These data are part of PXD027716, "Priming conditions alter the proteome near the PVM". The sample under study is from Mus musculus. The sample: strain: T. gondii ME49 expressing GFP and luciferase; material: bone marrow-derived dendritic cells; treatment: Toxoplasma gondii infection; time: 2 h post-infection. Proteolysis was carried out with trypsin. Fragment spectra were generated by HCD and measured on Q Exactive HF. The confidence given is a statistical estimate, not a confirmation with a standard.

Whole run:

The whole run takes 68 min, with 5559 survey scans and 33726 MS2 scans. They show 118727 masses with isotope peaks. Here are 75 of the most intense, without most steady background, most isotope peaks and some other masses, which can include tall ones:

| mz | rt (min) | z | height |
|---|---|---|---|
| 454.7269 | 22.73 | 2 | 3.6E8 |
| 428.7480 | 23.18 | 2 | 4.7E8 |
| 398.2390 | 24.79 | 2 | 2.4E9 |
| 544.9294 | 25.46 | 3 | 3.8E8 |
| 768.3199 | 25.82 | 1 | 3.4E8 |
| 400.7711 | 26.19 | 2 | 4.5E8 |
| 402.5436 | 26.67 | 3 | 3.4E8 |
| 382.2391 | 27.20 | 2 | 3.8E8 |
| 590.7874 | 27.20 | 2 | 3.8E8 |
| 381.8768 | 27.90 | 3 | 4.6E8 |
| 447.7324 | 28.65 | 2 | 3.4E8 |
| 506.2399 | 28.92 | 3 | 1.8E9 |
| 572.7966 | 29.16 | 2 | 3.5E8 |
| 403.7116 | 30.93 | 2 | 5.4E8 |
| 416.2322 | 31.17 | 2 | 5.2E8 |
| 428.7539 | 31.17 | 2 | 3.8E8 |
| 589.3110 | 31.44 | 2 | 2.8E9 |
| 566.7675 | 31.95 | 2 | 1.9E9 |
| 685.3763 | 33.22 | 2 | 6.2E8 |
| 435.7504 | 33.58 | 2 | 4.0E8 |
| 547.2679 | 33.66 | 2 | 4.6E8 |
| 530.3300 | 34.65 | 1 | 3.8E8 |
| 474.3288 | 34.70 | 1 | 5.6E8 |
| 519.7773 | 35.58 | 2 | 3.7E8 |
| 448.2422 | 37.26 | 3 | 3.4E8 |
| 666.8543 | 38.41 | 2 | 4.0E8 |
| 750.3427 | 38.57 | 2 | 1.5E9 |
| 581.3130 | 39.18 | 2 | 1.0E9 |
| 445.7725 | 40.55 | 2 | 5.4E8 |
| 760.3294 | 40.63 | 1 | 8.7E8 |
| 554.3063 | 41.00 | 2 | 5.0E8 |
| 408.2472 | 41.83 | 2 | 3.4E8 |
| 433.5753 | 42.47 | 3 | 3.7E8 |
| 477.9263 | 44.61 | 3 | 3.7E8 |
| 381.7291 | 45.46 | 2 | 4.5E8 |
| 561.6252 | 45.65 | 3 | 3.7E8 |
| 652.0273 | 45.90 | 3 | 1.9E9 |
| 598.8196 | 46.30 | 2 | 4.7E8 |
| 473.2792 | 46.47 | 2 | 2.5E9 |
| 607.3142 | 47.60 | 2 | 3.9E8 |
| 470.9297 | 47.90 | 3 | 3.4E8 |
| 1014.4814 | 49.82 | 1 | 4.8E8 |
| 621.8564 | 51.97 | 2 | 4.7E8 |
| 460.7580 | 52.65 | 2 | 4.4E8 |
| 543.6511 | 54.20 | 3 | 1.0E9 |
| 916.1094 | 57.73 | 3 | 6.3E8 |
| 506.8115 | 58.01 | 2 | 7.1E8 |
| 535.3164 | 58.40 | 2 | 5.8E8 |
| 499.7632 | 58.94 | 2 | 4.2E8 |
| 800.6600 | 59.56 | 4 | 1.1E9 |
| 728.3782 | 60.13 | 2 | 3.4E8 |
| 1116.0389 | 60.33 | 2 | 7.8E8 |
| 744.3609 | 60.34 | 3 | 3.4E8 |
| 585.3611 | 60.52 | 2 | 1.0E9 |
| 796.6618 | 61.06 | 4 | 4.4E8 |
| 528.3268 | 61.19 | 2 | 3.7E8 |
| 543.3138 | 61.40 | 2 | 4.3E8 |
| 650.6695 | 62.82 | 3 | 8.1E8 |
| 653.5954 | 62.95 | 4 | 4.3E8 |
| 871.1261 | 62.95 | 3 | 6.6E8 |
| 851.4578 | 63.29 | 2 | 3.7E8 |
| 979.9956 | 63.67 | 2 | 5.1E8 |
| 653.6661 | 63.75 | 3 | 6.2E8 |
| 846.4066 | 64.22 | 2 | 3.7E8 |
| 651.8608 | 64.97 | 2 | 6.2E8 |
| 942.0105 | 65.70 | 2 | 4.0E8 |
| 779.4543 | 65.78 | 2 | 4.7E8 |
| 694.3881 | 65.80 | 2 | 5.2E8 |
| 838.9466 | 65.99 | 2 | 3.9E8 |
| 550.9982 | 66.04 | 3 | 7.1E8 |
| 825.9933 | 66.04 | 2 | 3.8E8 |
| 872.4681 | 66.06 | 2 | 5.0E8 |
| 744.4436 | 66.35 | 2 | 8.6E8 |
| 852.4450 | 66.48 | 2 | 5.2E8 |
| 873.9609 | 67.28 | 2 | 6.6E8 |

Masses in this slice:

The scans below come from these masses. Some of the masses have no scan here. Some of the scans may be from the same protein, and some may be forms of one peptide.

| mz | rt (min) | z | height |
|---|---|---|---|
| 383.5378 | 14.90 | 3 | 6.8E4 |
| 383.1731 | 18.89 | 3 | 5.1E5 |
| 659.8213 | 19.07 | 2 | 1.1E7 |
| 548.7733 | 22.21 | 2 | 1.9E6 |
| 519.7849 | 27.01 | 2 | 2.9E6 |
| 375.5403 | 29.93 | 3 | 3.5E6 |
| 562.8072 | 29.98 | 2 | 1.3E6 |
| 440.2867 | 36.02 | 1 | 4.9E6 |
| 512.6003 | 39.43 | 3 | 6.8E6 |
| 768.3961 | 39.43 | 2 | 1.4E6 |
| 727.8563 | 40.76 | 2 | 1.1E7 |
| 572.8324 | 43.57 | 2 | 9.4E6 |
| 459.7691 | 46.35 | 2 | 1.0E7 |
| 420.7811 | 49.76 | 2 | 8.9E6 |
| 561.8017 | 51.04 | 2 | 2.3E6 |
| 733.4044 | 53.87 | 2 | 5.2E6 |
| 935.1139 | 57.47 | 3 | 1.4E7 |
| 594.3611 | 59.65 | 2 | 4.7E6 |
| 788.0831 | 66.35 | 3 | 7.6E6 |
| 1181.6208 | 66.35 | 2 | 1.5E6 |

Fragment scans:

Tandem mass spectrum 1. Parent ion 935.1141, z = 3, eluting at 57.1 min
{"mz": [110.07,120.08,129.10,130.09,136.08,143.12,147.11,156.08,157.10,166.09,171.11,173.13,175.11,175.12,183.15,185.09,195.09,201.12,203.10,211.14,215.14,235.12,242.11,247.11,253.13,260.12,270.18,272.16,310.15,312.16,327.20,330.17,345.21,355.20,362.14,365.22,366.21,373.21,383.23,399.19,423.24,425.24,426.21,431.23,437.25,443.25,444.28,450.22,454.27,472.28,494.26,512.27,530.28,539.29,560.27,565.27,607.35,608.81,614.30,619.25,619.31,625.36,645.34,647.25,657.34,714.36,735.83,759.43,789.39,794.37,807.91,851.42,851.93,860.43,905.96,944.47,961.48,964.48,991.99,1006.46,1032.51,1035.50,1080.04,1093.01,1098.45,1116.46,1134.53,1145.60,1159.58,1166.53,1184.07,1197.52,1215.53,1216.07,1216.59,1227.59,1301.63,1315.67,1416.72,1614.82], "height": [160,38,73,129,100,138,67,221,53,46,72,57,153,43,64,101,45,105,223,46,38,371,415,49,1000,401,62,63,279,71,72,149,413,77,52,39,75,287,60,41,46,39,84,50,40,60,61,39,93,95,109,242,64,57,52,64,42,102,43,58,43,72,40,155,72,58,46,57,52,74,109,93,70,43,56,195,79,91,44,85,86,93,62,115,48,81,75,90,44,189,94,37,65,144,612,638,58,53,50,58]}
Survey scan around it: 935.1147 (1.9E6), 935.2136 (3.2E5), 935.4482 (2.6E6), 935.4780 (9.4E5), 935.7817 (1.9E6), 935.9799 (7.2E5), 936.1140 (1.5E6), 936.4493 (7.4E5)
Marked peaks: none made
Plausible peptides: no peptide assigned

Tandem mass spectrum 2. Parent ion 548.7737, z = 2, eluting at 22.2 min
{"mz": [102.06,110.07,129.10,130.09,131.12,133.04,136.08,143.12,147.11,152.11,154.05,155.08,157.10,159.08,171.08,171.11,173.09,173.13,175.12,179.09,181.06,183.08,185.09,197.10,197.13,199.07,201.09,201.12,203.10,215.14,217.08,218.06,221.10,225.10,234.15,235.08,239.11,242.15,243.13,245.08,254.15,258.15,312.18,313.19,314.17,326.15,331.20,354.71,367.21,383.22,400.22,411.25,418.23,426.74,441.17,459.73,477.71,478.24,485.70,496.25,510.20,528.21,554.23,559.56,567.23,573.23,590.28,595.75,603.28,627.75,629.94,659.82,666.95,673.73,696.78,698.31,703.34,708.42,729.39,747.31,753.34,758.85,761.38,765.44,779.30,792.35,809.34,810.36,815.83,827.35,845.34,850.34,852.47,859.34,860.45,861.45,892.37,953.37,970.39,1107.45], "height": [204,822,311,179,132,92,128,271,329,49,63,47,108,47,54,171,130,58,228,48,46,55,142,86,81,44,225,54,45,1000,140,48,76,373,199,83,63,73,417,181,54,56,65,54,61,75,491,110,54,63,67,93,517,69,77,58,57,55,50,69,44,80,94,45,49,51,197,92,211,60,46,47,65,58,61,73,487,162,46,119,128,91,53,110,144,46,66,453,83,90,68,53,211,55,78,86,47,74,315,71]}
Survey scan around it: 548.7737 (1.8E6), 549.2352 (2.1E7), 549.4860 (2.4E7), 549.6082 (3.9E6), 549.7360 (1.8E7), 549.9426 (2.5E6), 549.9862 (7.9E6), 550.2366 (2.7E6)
Marked peaks: none made
Plausible peptides: not identified
A peptide near this m/z would explain some peaks: LEAVSHTSDM(ox)HC(cam)GYGDSPSK (4+), giving y1 147.11, y2 234.15, b2 243.13, b3 314.17, y3 331.20, y4 418.23, y6 590.28, y7 753.34, y8 810.36, y9 970.39, y10 1107.45

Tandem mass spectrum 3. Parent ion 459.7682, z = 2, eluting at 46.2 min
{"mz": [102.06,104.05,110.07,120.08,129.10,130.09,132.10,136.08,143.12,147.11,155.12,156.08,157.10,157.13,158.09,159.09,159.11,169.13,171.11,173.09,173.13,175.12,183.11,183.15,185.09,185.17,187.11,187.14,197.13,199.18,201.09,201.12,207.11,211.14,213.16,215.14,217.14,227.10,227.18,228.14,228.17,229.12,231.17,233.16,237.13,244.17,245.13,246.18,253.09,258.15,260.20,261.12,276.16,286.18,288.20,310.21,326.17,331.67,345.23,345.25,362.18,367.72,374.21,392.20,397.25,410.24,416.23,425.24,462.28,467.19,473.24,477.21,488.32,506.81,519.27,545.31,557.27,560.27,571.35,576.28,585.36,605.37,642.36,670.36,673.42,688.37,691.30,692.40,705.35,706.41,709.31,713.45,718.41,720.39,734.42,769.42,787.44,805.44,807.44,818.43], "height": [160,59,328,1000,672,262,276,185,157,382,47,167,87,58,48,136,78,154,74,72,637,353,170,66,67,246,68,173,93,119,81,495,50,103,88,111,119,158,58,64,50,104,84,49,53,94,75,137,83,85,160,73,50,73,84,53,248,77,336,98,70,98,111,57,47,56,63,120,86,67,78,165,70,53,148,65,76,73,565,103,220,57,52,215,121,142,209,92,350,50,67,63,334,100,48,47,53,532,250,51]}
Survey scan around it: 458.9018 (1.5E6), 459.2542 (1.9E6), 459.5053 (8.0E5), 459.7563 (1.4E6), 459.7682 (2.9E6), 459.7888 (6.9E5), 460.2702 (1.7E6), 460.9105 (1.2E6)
Marked peaks:
mz,ion
147.11,y1 +K
246.18,y2 +V
345.25,y3 +V
571.35,y5 +PE
286.18,y5^2+
718.41,y6 +F
805.44,y7 +S
201.12,b2 +IS
129.10,y1-H2O
130.09,y1-NH3
228.17,y2-H2O
787.44,y7-H2O
183.11,b2-H2O
173.13,a2
326.17,int. PEV
425.24,int. PEVV
473.24,int. FPEV
102.06,immonium E
120.08,immonium F
Plausible peptides:
- ISFPEVVK (99%)

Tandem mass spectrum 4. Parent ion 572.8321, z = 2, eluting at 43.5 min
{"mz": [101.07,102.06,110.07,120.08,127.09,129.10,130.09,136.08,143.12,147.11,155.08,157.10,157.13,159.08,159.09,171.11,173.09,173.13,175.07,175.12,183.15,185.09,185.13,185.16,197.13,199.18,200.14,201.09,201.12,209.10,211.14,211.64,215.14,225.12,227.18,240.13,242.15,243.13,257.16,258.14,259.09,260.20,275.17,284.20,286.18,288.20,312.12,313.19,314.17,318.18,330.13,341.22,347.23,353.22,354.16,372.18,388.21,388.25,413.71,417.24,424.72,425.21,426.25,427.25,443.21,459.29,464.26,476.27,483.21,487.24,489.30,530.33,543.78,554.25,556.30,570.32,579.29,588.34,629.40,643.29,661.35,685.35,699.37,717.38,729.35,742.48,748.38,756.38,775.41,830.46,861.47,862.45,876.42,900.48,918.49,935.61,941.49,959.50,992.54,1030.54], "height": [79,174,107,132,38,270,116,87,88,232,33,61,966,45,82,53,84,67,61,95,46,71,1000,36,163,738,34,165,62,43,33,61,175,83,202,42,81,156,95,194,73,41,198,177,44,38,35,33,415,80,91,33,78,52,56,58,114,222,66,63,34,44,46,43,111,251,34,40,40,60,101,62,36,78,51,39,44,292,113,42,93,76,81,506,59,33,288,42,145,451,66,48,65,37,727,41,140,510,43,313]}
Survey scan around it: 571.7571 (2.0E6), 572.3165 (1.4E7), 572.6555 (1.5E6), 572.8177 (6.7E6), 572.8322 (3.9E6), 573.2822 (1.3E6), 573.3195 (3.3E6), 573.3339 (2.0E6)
Marked peaks:
mz,ion
147.11,y1 +K
260.20,y2 +L
388.25,y3 +Q
489.30,y4 +T
661.35,y6 +GD
748.38,y7 +S
861.47,y8 +L
918.49,y9 +G
227.18,b2 +II
284.20,b3 +G
129.10,y1-H2O
130.09,y1-NH3
900.48,y9-H2O
199.18,a2
240.13,int. GLS-H2O
258.14,int. GLS
101.07,immonium Q
Plausible peptides:
- IIGLSGDTQLK (99%)
Probably mixed in: LAELEEALQK (2+), giving b2 185.13, y2 275.17, b3 314.17, b4 427.25, y4 459.29, b5 556.30, y5 588.34, b6 685.35, y6 717.38, b7 756.38, y7 830.46, y8 959.50, y9 1030.54

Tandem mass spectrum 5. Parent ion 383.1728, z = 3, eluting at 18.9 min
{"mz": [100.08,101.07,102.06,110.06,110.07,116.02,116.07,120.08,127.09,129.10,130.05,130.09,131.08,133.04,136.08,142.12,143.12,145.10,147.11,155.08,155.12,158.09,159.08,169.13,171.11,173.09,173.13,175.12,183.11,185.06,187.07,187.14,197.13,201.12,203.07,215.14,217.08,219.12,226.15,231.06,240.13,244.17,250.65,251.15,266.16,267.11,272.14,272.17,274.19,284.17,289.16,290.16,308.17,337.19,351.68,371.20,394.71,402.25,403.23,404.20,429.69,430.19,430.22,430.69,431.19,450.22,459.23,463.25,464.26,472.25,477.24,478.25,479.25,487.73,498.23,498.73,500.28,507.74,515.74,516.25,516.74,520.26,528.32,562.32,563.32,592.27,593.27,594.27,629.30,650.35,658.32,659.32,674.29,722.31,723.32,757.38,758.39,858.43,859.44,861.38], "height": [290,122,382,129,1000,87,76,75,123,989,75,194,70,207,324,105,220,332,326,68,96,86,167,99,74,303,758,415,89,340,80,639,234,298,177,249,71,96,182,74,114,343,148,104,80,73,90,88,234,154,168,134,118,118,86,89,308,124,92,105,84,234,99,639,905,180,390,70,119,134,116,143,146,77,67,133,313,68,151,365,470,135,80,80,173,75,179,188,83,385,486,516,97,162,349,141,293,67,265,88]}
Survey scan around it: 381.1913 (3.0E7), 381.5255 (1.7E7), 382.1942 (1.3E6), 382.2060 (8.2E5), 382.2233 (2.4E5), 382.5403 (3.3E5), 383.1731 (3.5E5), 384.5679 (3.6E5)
Marked peaks:
mz,ion
147.11,y1 +K
244.17,y2 +P
404.20,y3 +C(cam)
337.19,y5^2+ +RI
394.71,y6^2+ +D
459.23,y7^2+ +E
516.74,y8^2+ +D
231.06,b2 +DD
129.10,y1-H2O
130.09,y1-NH3
226.15,y2-H2O
450.22,y7-H2O^2+
507.74,y8-H2O^2+
203.07,a2
102.06,immonium E
133.04,immonium C(cam)
Plausible peptides:
- DDEDRIC(cam)PK (90%)

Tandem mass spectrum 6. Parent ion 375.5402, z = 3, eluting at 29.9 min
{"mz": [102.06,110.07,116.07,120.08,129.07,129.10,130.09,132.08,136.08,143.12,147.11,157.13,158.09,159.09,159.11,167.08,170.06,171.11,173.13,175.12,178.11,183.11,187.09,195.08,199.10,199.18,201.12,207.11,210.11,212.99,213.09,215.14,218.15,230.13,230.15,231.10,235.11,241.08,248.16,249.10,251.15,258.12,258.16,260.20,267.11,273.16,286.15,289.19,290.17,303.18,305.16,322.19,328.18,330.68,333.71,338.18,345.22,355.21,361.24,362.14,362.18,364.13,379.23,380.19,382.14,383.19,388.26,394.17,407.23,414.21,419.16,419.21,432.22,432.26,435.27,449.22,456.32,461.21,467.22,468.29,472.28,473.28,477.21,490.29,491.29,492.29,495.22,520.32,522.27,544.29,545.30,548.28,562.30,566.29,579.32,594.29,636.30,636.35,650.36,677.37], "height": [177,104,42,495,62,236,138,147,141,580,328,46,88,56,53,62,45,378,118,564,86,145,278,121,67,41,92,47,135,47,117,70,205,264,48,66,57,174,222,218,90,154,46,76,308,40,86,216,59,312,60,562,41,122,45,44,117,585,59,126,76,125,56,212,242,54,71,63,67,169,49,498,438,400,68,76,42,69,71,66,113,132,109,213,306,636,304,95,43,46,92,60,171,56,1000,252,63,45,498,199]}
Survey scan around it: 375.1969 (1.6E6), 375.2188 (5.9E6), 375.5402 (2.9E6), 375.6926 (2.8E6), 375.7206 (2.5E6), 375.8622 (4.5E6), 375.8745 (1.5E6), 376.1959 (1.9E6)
Marked peaks:
mz,ion
175.12,y1 +R
303.18,y2 +Q
432.22,y3 +E
545.30,y4 +L
273.16,y4^2+
267.11,b2 +EH
380.19,b3 +I
158.09,y1-NH3
286.15,y2-NH3
414.21,y3-H2O
249.10,b2-H2O
362.18,b3-H2O
562.30,b5-H2O
102.06,a1
110.07,immonium H
Plausible peptides:
- EHILSLEQR (98%)
Probably mixed in: EHDLVLPM(ox)R (3+), giving b3 382.14, y3 419.21, b4 495.22, b5 594.29

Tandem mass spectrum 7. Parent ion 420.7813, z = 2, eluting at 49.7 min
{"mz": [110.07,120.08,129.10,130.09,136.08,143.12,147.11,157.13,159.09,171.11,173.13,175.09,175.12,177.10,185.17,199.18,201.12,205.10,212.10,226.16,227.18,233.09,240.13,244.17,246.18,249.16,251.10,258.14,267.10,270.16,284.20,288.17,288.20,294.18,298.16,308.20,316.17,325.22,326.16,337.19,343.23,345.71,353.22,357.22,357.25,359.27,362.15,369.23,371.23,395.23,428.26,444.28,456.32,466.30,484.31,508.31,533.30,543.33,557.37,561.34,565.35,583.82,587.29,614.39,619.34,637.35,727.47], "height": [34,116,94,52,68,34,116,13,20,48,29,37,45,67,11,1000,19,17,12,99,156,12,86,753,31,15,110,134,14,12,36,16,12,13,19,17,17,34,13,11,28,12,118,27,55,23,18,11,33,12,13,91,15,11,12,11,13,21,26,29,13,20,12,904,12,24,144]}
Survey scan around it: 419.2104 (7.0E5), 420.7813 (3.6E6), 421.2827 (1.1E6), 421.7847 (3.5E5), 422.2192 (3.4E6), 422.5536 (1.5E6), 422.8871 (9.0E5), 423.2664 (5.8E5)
Marked peaks:
mz,ion
147.11,y1 +K
244.17,y2 +P
357.25,y3 +L
444.28,y4 +S
557.37,y5 +I
614.39,y6 +G
727.47,y7 +I
227.18,b2 +LI
284.20,b3 +G
484.31,b5 +IS
129.10,y1-H2O
130.09,y1-NH3
226.16,y2-H2O
466.30,b5-H2O
199.18,a2
456.32,a5
143.12,int. IG-CO
171.11,int. IG
173.13,int. IS-CO
201.12,int. IS
240.13,int. GIS-H2O
258.14,int. GIS
371.23,int. IGIS
Plausible peptides:
- LIGISLPK (99%)

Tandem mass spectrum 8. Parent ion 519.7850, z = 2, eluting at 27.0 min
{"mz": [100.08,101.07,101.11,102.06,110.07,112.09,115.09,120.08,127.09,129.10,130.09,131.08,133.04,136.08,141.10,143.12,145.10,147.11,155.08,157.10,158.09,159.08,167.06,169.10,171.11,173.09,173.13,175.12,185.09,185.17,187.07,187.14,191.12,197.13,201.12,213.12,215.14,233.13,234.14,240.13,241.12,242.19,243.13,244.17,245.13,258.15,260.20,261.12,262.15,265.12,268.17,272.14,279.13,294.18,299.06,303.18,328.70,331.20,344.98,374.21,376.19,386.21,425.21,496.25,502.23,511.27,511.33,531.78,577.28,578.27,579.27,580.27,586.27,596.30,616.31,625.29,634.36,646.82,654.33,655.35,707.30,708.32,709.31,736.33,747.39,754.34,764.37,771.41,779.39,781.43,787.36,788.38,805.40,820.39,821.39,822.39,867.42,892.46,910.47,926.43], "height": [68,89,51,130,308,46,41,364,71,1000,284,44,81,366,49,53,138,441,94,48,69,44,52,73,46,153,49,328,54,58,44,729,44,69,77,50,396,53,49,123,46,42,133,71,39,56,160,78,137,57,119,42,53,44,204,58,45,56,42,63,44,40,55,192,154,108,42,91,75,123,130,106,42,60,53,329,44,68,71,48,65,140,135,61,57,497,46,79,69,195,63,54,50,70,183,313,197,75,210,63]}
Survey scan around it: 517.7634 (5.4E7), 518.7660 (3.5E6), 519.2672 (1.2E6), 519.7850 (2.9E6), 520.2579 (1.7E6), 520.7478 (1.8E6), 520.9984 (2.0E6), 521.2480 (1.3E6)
Marked peaks:
mz,ion
147.11,y1 +K
260.20,y2 +L
634.36,y5 +NPY
781.43,y6 +F
910.47,y7 +E
258.15,b2 +KE
616.31,b5 +FNP
892.46,b7 +YL
129.10,y1-H2O
130.09,y1-NH3
242.19,y2-H2O
240.13,b2-H2O
241.12,b2-NH3
502.23,b4-NH3
101.11,a1
511.27,parent-NH3^2+
374.21,int. PYL
102.06,immonium E
120.08,immonium F
136.08,immonium Y
Plausible peptides:
- KEFNPYLK (99%)

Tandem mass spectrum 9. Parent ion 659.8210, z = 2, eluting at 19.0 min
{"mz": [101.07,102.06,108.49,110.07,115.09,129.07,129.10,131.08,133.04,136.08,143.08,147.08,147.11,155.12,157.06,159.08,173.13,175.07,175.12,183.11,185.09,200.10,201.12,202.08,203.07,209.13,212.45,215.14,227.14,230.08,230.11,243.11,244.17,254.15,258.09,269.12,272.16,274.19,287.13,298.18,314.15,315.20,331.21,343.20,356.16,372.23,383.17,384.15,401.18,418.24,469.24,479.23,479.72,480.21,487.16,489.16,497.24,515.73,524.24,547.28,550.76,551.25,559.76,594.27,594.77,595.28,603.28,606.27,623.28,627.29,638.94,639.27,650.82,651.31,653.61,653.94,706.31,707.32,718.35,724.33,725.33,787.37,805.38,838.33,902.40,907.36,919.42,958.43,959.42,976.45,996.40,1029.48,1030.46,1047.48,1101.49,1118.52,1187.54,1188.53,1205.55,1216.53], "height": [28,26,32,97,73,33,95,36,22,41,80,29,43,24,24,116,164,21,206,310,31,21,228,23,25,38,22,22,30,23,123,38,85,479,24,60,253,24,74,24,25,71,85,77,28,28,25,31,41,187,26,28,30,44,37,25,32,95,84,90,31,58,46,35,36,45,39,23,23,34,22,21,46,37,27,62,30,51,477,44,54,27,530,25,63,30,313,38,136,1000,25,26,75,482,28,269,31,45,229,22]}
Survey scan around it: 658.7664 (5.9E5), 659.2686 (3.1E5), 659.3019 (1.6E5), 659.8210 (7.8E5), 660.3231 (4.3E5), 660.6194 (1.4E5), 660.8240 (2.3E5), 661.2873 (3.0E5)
Marked peaks:
mz,ion
175.12,y1 +R
274.19,y2 +V
331.21,y3 +G
418.24,y4 +S
547.28,y5 +E
718.35,y7 +GN
805.38,y8 +S
919.42,y9 +N
976.45,y10 +G
1047.48,y11 +A
524.24,y11^2+
1118.52,y12 +A
559.76,y12^2+
1205.55,y13 +S
603.28,y13^2+
201.12,b2 +IS
272.16,b3 +A
343.20,b4 +A
787.37,y8-H2O
902.40,y9-NH3
958.43,y10-H2O
959.42,y10-NH3
479.72,y10-H2O^2+
480.21,y10-NH3^2+
1029.48,y11-H2O
1030.46,y11-NH3
515.73,y11-NH3^2+
1101.49,y12-NH3
550.76,y12-H2O^2+
551.25,y12-NH3^2+
1187.54,y13-H2O
1188.53,y13-NH3
594.27,y13-H2O^2+
594.77,y13-NH3^2+
183.11,b2-H2O
254.15,b3-H2O
497.24,b6-NH3
173.13,a2
244.17,a3
315.20,a4
650.82,parent-H2O^2+
651.31,parent-NH3^2+
101.07,int. AG-CO
115.09,int. AA-CO
129.07,int. AG
131.08,int. SA-CO
143.08,int. AA
159.08,int. SA
200.10,int. AAG
202.08,int. NS
230.11,int. SAA
243.11,int. AGN
287.13,int. SAAG
314.15,int. AAGN
102.06,immonium E
595.28,y13-NH3^2+ isotope
Plausible peptides:
- ISAAGNSGNESGVR (99%)

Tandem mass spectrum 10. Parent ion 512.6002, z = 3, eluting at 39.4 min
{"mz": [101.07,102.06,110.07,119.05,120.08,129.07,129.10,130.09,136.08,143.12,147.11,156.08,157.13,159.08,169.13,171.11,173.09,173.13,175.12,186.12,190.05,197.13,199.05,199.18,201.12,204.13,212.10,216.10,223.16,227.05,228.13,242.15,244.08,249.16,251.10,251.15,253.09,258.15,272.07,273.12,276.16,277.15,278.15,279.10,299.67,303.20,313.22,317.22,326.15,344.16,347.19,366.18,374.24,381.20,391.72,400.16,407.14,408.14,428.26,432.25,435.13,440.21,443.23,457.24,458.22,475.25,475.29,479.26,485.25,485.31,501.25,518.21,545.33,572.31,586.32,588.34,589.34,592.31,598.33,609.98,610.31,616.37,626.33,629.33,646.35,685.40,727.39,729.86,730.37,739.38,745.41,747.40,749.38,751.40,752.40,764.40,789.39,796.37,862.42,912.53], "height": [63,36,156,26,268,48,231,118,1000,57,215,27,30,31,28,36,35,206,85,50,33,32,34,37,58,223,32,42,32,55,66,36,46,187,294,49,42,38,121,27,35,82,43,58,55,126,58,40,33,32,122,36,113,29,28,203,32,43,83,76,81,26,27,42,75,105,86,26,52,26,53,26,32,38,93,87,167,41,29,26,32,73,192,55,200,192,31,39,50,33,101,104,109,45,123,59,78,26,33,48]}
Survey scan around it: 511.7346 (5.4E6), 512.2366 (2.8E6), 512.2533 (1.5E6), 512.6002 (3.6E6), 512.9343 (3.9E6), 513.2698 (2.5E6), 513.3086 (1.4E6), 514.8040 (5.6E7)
Marked peaks:
mz,ion
147.11,y1 +K
204.13,y2 +G
303.20,y3 +V
374.24,y4 +A
475.29,y5 +T
589.34,y6 +N
646.35,y7 +G
747.40,y8 +T
400.16,b3 +FDH
626.33,b5 +IL
789.39,b6 +Y
129.10,y1-H2O
130.09,y1-NH3
186.12,y2-H2O
572.31,y6-NH3
629.33,y7-NH3
730.37,y8-NH3
143.12,int. AV-CO
159.08,int. TG
171.11,int. AV
173.09,int. TA
216.10,int. NT
223.16,int. HI-CO
228.13,int. AVG
249.16,int. LY-CO
251.15,int. HI
253.09,int. DH
273.12,int. TGN
277.15,int. LY
344.16,int. GNTA
366.18,int. DHI
479.26,int. DHIL
110.07,immonium H
120.08,immonium F
136.08,immonium Y
Plausible peptides:
- FDHILYTGNTAVGK (99%)

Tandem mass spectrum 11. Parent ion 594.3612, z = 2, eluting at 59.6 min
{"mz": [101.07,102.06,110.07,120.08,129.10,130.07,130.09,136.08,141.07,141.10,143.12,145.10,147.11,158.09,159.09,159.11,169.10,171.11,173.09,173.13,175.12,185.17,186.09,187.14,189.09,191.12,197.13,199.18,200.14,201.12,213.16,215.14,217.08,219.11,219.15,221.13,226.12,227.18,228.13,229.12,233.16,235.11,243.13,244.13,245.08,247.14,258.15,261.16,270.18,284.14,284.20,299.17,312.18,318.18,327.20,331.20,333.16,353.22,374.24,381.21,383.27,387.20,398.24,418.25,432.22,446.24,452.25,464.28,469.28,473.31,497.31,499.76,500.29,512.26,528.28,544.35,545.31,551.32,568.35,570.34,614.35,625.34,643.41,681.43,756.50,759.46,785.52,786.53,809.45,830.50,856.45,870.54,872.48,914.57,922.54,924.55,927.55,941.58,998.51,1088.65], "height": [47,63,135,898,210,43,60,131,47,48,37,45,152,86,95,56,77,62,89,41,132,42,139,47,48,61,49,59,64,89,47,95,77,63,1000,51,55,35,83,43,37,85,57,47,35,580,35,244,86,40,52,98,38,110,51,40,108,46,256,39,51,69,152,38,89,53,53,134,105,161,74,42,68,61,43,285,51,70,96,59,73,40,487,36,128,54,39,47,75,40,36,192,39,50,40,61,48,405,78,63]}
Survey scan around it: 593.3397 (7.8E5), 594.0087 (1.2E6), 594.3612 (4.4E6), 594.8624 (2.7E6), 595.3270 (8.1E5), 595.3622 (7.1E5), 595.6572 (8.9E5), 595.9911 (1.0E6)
Marked peaks:
mz,ion
147.11,y1 +K
261.16,y2 +N
374.24,y3 +L
473.31,y4 +V
544.35,y5 +A
643.41,y6 +V
756.50,y7 +I
870.54,y8 +N
941.58,y9 +A
1088.65,y10 +F
247.14,b2 +VF
318.18,b3 +A
432.22,b4 +N
545.31,b5 +I
129.10,y1-H2O
130.09,y1-NH3
244.13,y2-NH3
924.55,y9-NH3
528.28,b5-NH3
219.15,a2
143.12,int. VA-CO
158.09,int. AN-CO
171.11,int. VA
185.17,int. IV-CO
186.09,int. AN
191.12,int. FA-CO
200.14,int. NI-CO
213.16,int. IV
219.11,int. FA
228.13,int. NI
270.18,int. VAV
284.20,int. IVA
299.17,int. ANI
327.20,int. NIV
333.16,int. FAN
383.27,int. IVAV
398.24,int. ANIV
446.24,int. FANI
120.08,immonium F
Plausible peptides:
- VFANIVAVLNK (99%)

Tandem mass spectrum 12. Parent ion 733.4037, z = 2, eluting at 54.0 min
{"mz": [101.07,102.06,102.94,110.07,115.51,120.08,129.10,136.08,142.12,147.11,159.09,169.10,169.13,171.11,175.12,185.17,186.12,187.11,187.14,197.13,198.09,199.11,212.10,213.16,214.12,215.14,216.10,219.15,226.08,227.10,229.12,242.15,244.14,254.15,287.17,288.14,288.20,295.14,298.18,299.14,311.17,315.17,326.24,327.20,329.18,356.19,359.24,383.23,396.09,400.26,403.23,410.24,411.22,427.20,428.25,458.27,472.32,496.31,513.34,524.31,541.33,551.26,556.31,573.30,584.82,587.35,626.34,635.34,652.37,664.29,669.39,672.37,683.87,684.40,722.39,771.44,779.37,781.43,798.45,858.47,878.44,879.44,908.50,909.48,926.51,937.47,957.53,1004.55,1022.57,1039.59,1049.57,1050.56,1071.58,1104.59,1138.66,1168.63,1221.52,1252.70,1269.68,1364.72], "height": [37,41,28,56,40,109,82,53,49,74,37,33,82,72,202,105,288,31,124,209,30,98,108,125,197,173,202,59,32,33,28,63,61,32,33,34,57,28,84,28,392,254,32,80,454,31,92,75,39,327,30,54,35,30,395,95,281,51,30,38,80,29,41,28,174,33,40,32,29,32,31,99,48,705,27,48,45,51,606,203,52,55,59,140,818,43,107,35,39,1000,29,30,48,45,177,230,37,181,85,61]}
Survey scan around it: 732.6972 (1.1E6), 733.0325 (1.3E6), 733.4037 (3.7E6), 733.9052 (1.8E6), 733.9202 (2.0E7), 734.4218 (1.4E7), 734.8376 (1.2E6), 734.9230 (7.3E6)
Marked peaks: none made
Plausible peptides: unknown

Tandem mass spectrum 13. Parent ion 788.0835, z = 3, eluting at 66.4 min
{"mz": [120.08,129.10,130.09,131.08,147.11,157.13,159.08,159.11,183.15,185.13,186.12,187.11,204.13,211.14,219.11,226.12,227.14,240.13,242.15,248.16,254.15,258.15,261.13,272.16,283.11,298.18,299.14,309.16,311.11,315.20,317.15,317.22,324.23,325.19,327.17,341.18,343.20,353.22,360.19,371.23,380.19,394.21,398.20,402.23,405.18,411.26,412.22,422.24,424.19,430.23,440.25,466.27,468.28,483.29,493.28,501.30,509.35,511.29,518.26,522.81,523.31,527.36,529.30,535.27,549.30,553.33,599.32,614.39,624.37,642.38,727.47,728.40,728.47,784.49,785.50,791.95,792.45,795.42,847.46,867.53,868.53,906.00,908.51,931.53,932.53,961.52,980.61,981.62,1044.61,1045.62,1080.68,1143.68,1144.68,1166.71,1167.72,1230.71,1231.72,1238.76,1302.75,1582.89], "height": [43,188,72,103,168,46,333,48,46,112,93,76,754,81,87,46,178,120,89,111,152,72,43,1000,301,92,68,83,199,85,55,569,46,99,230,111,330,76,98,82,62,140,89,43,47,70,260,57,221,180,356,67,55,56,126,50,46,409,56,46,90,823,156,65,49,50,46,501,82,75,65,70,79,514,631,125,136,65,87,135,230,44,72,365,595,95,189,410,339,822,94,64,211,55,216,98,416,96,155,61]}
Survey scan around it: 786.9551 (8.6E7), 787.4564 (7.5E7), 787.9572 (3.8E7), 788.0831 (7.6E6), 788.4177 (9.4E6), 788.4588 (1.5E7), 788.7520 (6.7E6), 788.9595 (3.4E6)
Marked peaks:
mz,ion
147.11,y1 +K
248.16,y2 +T
535.27,y5 +SAE
795.42,y7 +FL
908.51,y8 +I
1582.89,y14
791.95,y14^2+
906.00,y16^2+ +VE
311.11,b2 +M(ox)Y
424.19,b3 +I
129.10,y1-H2O
130.09,y1-NH3
430.23,y4-H2O
847.46,y15-H2O^2+
961.52,y17-NH3^2+
360.19,b3-CH4SO
283.11,a2
120.08,immonium F
792.45,y14^2+ isotope
Plausible peptides:
- M(ox)YIQVEPVLDHLIFLSAETK (90%)

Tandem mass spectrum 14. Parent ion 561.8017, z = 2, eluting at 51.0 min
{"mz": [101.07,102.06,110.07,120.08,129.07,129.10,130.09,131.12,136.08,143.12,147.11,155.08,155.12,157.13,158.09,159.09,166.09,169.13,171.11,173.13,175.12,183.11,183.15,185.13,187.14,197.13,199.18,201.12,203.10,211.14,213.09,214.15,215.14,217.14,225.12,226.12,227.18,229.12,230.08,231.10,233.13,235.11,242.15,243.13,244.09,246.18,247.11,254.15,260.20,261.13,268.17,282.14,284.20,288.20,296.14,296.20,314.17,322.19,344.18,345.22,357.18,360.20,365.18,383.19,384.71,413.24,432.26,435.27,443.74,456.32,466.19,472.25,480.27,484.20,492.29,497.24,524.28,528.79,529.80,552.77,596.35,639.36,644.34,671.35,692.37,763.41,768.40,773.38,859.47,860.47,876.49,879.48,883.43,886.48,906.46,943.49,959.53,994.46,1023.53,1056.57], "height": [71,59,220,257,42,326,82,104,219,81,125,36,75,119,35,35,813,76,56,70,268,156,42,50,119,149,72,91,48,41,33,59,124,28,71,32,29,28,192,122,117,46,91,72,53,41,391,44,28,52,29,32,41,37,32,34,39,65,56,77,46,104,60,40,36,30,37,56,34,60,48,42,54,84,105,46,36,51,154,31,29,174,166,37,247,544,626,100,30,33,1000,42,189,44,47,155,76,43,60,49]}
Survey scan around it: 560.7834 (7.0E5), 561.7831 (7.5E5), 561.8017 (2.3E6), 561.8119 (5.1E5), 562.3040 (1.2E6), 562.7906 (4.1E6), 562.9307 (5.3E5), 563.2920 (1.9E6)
Marked peaks:
mz,ion
175.12,y1 +R
322.19,y2 +F
435.27,y3 +L
692.37,y5 +EQ
763.41,y6 +A
876.49,y7 +L
1023.53,y8 +M(ox)
247.11,b2 +VM(ox)
360.20,b3 +L
158.09,y1-NH3
859.47,y7-NH3
959.53,y8-CH4SO
183.11,b2-CH4SO
296.20,b3-CH4SO
529.80,parent-CH4SO^2+
314.17,int. LAE
101.07,immonium Q
102.06,immonium E
120.08,immonium F
860.47,y7-NH3 isotope
Plausible peptides:
- VM(ox)LAEQLFR (99%)
Probably mixed in: LQDPFSVYR (2+), giving b2 242.15, b3 357.18, y4 524.28, y5 671.35, y6 768.40, y7 883.43

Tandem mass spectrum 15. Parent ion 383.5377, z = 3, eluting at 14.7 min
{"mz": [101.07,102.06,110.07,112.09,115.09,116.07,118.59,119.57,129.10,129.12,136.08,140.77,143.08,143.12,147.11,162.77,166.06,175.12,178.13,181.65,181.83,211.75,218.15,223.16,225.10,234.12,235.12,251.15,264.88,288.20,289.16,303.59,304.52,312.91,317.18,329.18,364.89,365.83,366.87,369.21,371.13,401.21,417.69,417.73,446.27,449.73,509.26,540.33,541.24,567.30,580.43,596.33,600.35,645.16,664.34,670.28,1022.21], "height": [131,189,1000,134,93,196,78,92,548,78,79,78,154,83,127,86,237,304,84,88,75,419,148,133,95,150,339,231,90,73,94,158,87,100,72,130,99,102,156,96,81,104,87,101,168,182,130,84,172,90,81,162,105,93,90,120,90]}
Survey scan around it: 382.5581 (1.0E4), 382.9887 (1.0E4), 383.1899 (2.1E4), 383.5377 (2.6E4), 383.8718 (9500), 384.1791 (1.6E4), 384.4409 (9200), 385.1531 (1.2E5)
Marked peaks:
mz,ion
175.12,y1 +R
288.20,y2 +I
446.27,y4 +AS
664.34,y6 +AM(ox)
401.21,y7^2+ +H
449.73,y8^2+ +P
251.15,b2 +LH
600.35,y6-CH4SO
369.21,y7-CH4SO^2+
417.73,y8-CH4SO^2+
509.26,y9-H2O^2+
223.16,a2
110.07,immonium H
112.09,immonium R-NH3
Plausible peptides:
- LHPHAM(ox)ASIR (99%)

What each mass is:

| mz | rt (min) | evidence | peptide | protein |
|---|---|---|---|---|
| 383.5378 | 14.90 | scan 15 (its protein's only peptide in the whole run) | LHPHAM(ox)ASIR | Retsat (rests on one peptide) |
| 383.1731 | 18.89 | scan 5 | DDEDRIC(cam)PK | Traf1 |
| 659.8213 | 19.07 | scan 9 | ISAAGNSGNESGVR | Ifih1 |
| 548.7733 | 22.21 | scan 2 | unknown | - |
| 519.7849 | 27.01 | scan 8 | KEFNPYLK | Ifih1 |
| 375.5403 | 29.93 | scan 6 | EHILSLEQR | Traf1 |
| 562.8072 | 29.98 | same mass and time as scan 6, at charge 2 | EHILSLEQR | Traf1 |
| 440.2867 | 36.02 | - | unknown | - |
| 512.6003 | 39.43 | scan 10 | FDHILYTGNTAVGK | Aldh3a2 |
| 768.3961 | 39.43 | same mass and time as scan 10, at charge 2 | FDHILYTGNTAVGK | Aldh3a2 |
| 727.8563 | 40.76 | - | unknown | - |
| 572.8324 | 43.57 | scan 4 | IIGLSGDTQLK | Ifih1 |
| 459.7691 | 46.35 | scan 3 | ISFPEVVK | Ifih1 |
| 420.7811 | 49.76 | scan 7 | LIGISLPK | Ptprj |
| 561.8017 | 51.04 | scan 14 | VM(ox)LAEQLFR | Ifih1 |
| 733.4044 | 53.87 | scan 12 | unknown | - |
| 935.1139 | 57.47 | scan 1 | unknown | - |
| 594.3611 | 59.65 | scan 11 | VFANIVAVLNK | Traf1 |
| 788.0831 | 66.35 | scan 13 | M(ox)YIQVEPVLDHLIFLSAETK | Ifih1 |
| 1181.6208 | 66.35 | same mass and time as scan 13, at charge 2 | M(ox)YIQVEPVLDHLIFLSAETK | Ifih1 |

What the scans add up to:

- Scans 3, 4, 8, 9, 13 and 14: 6 peptides of Interferon-induced helicase C domain-containing protein 1 (Ifih1, Q8R5F7). These scans cover residues 24-43, 152-165, 367-383 and 388-406 of its 1025 residues.
- Scans 5, 6 and 11: 3 peptides of TNF receptor-associated factor 1 (Traf1, P39428). These scans cover residues 42-50, 189-199 and 220-228 of its 409 residues.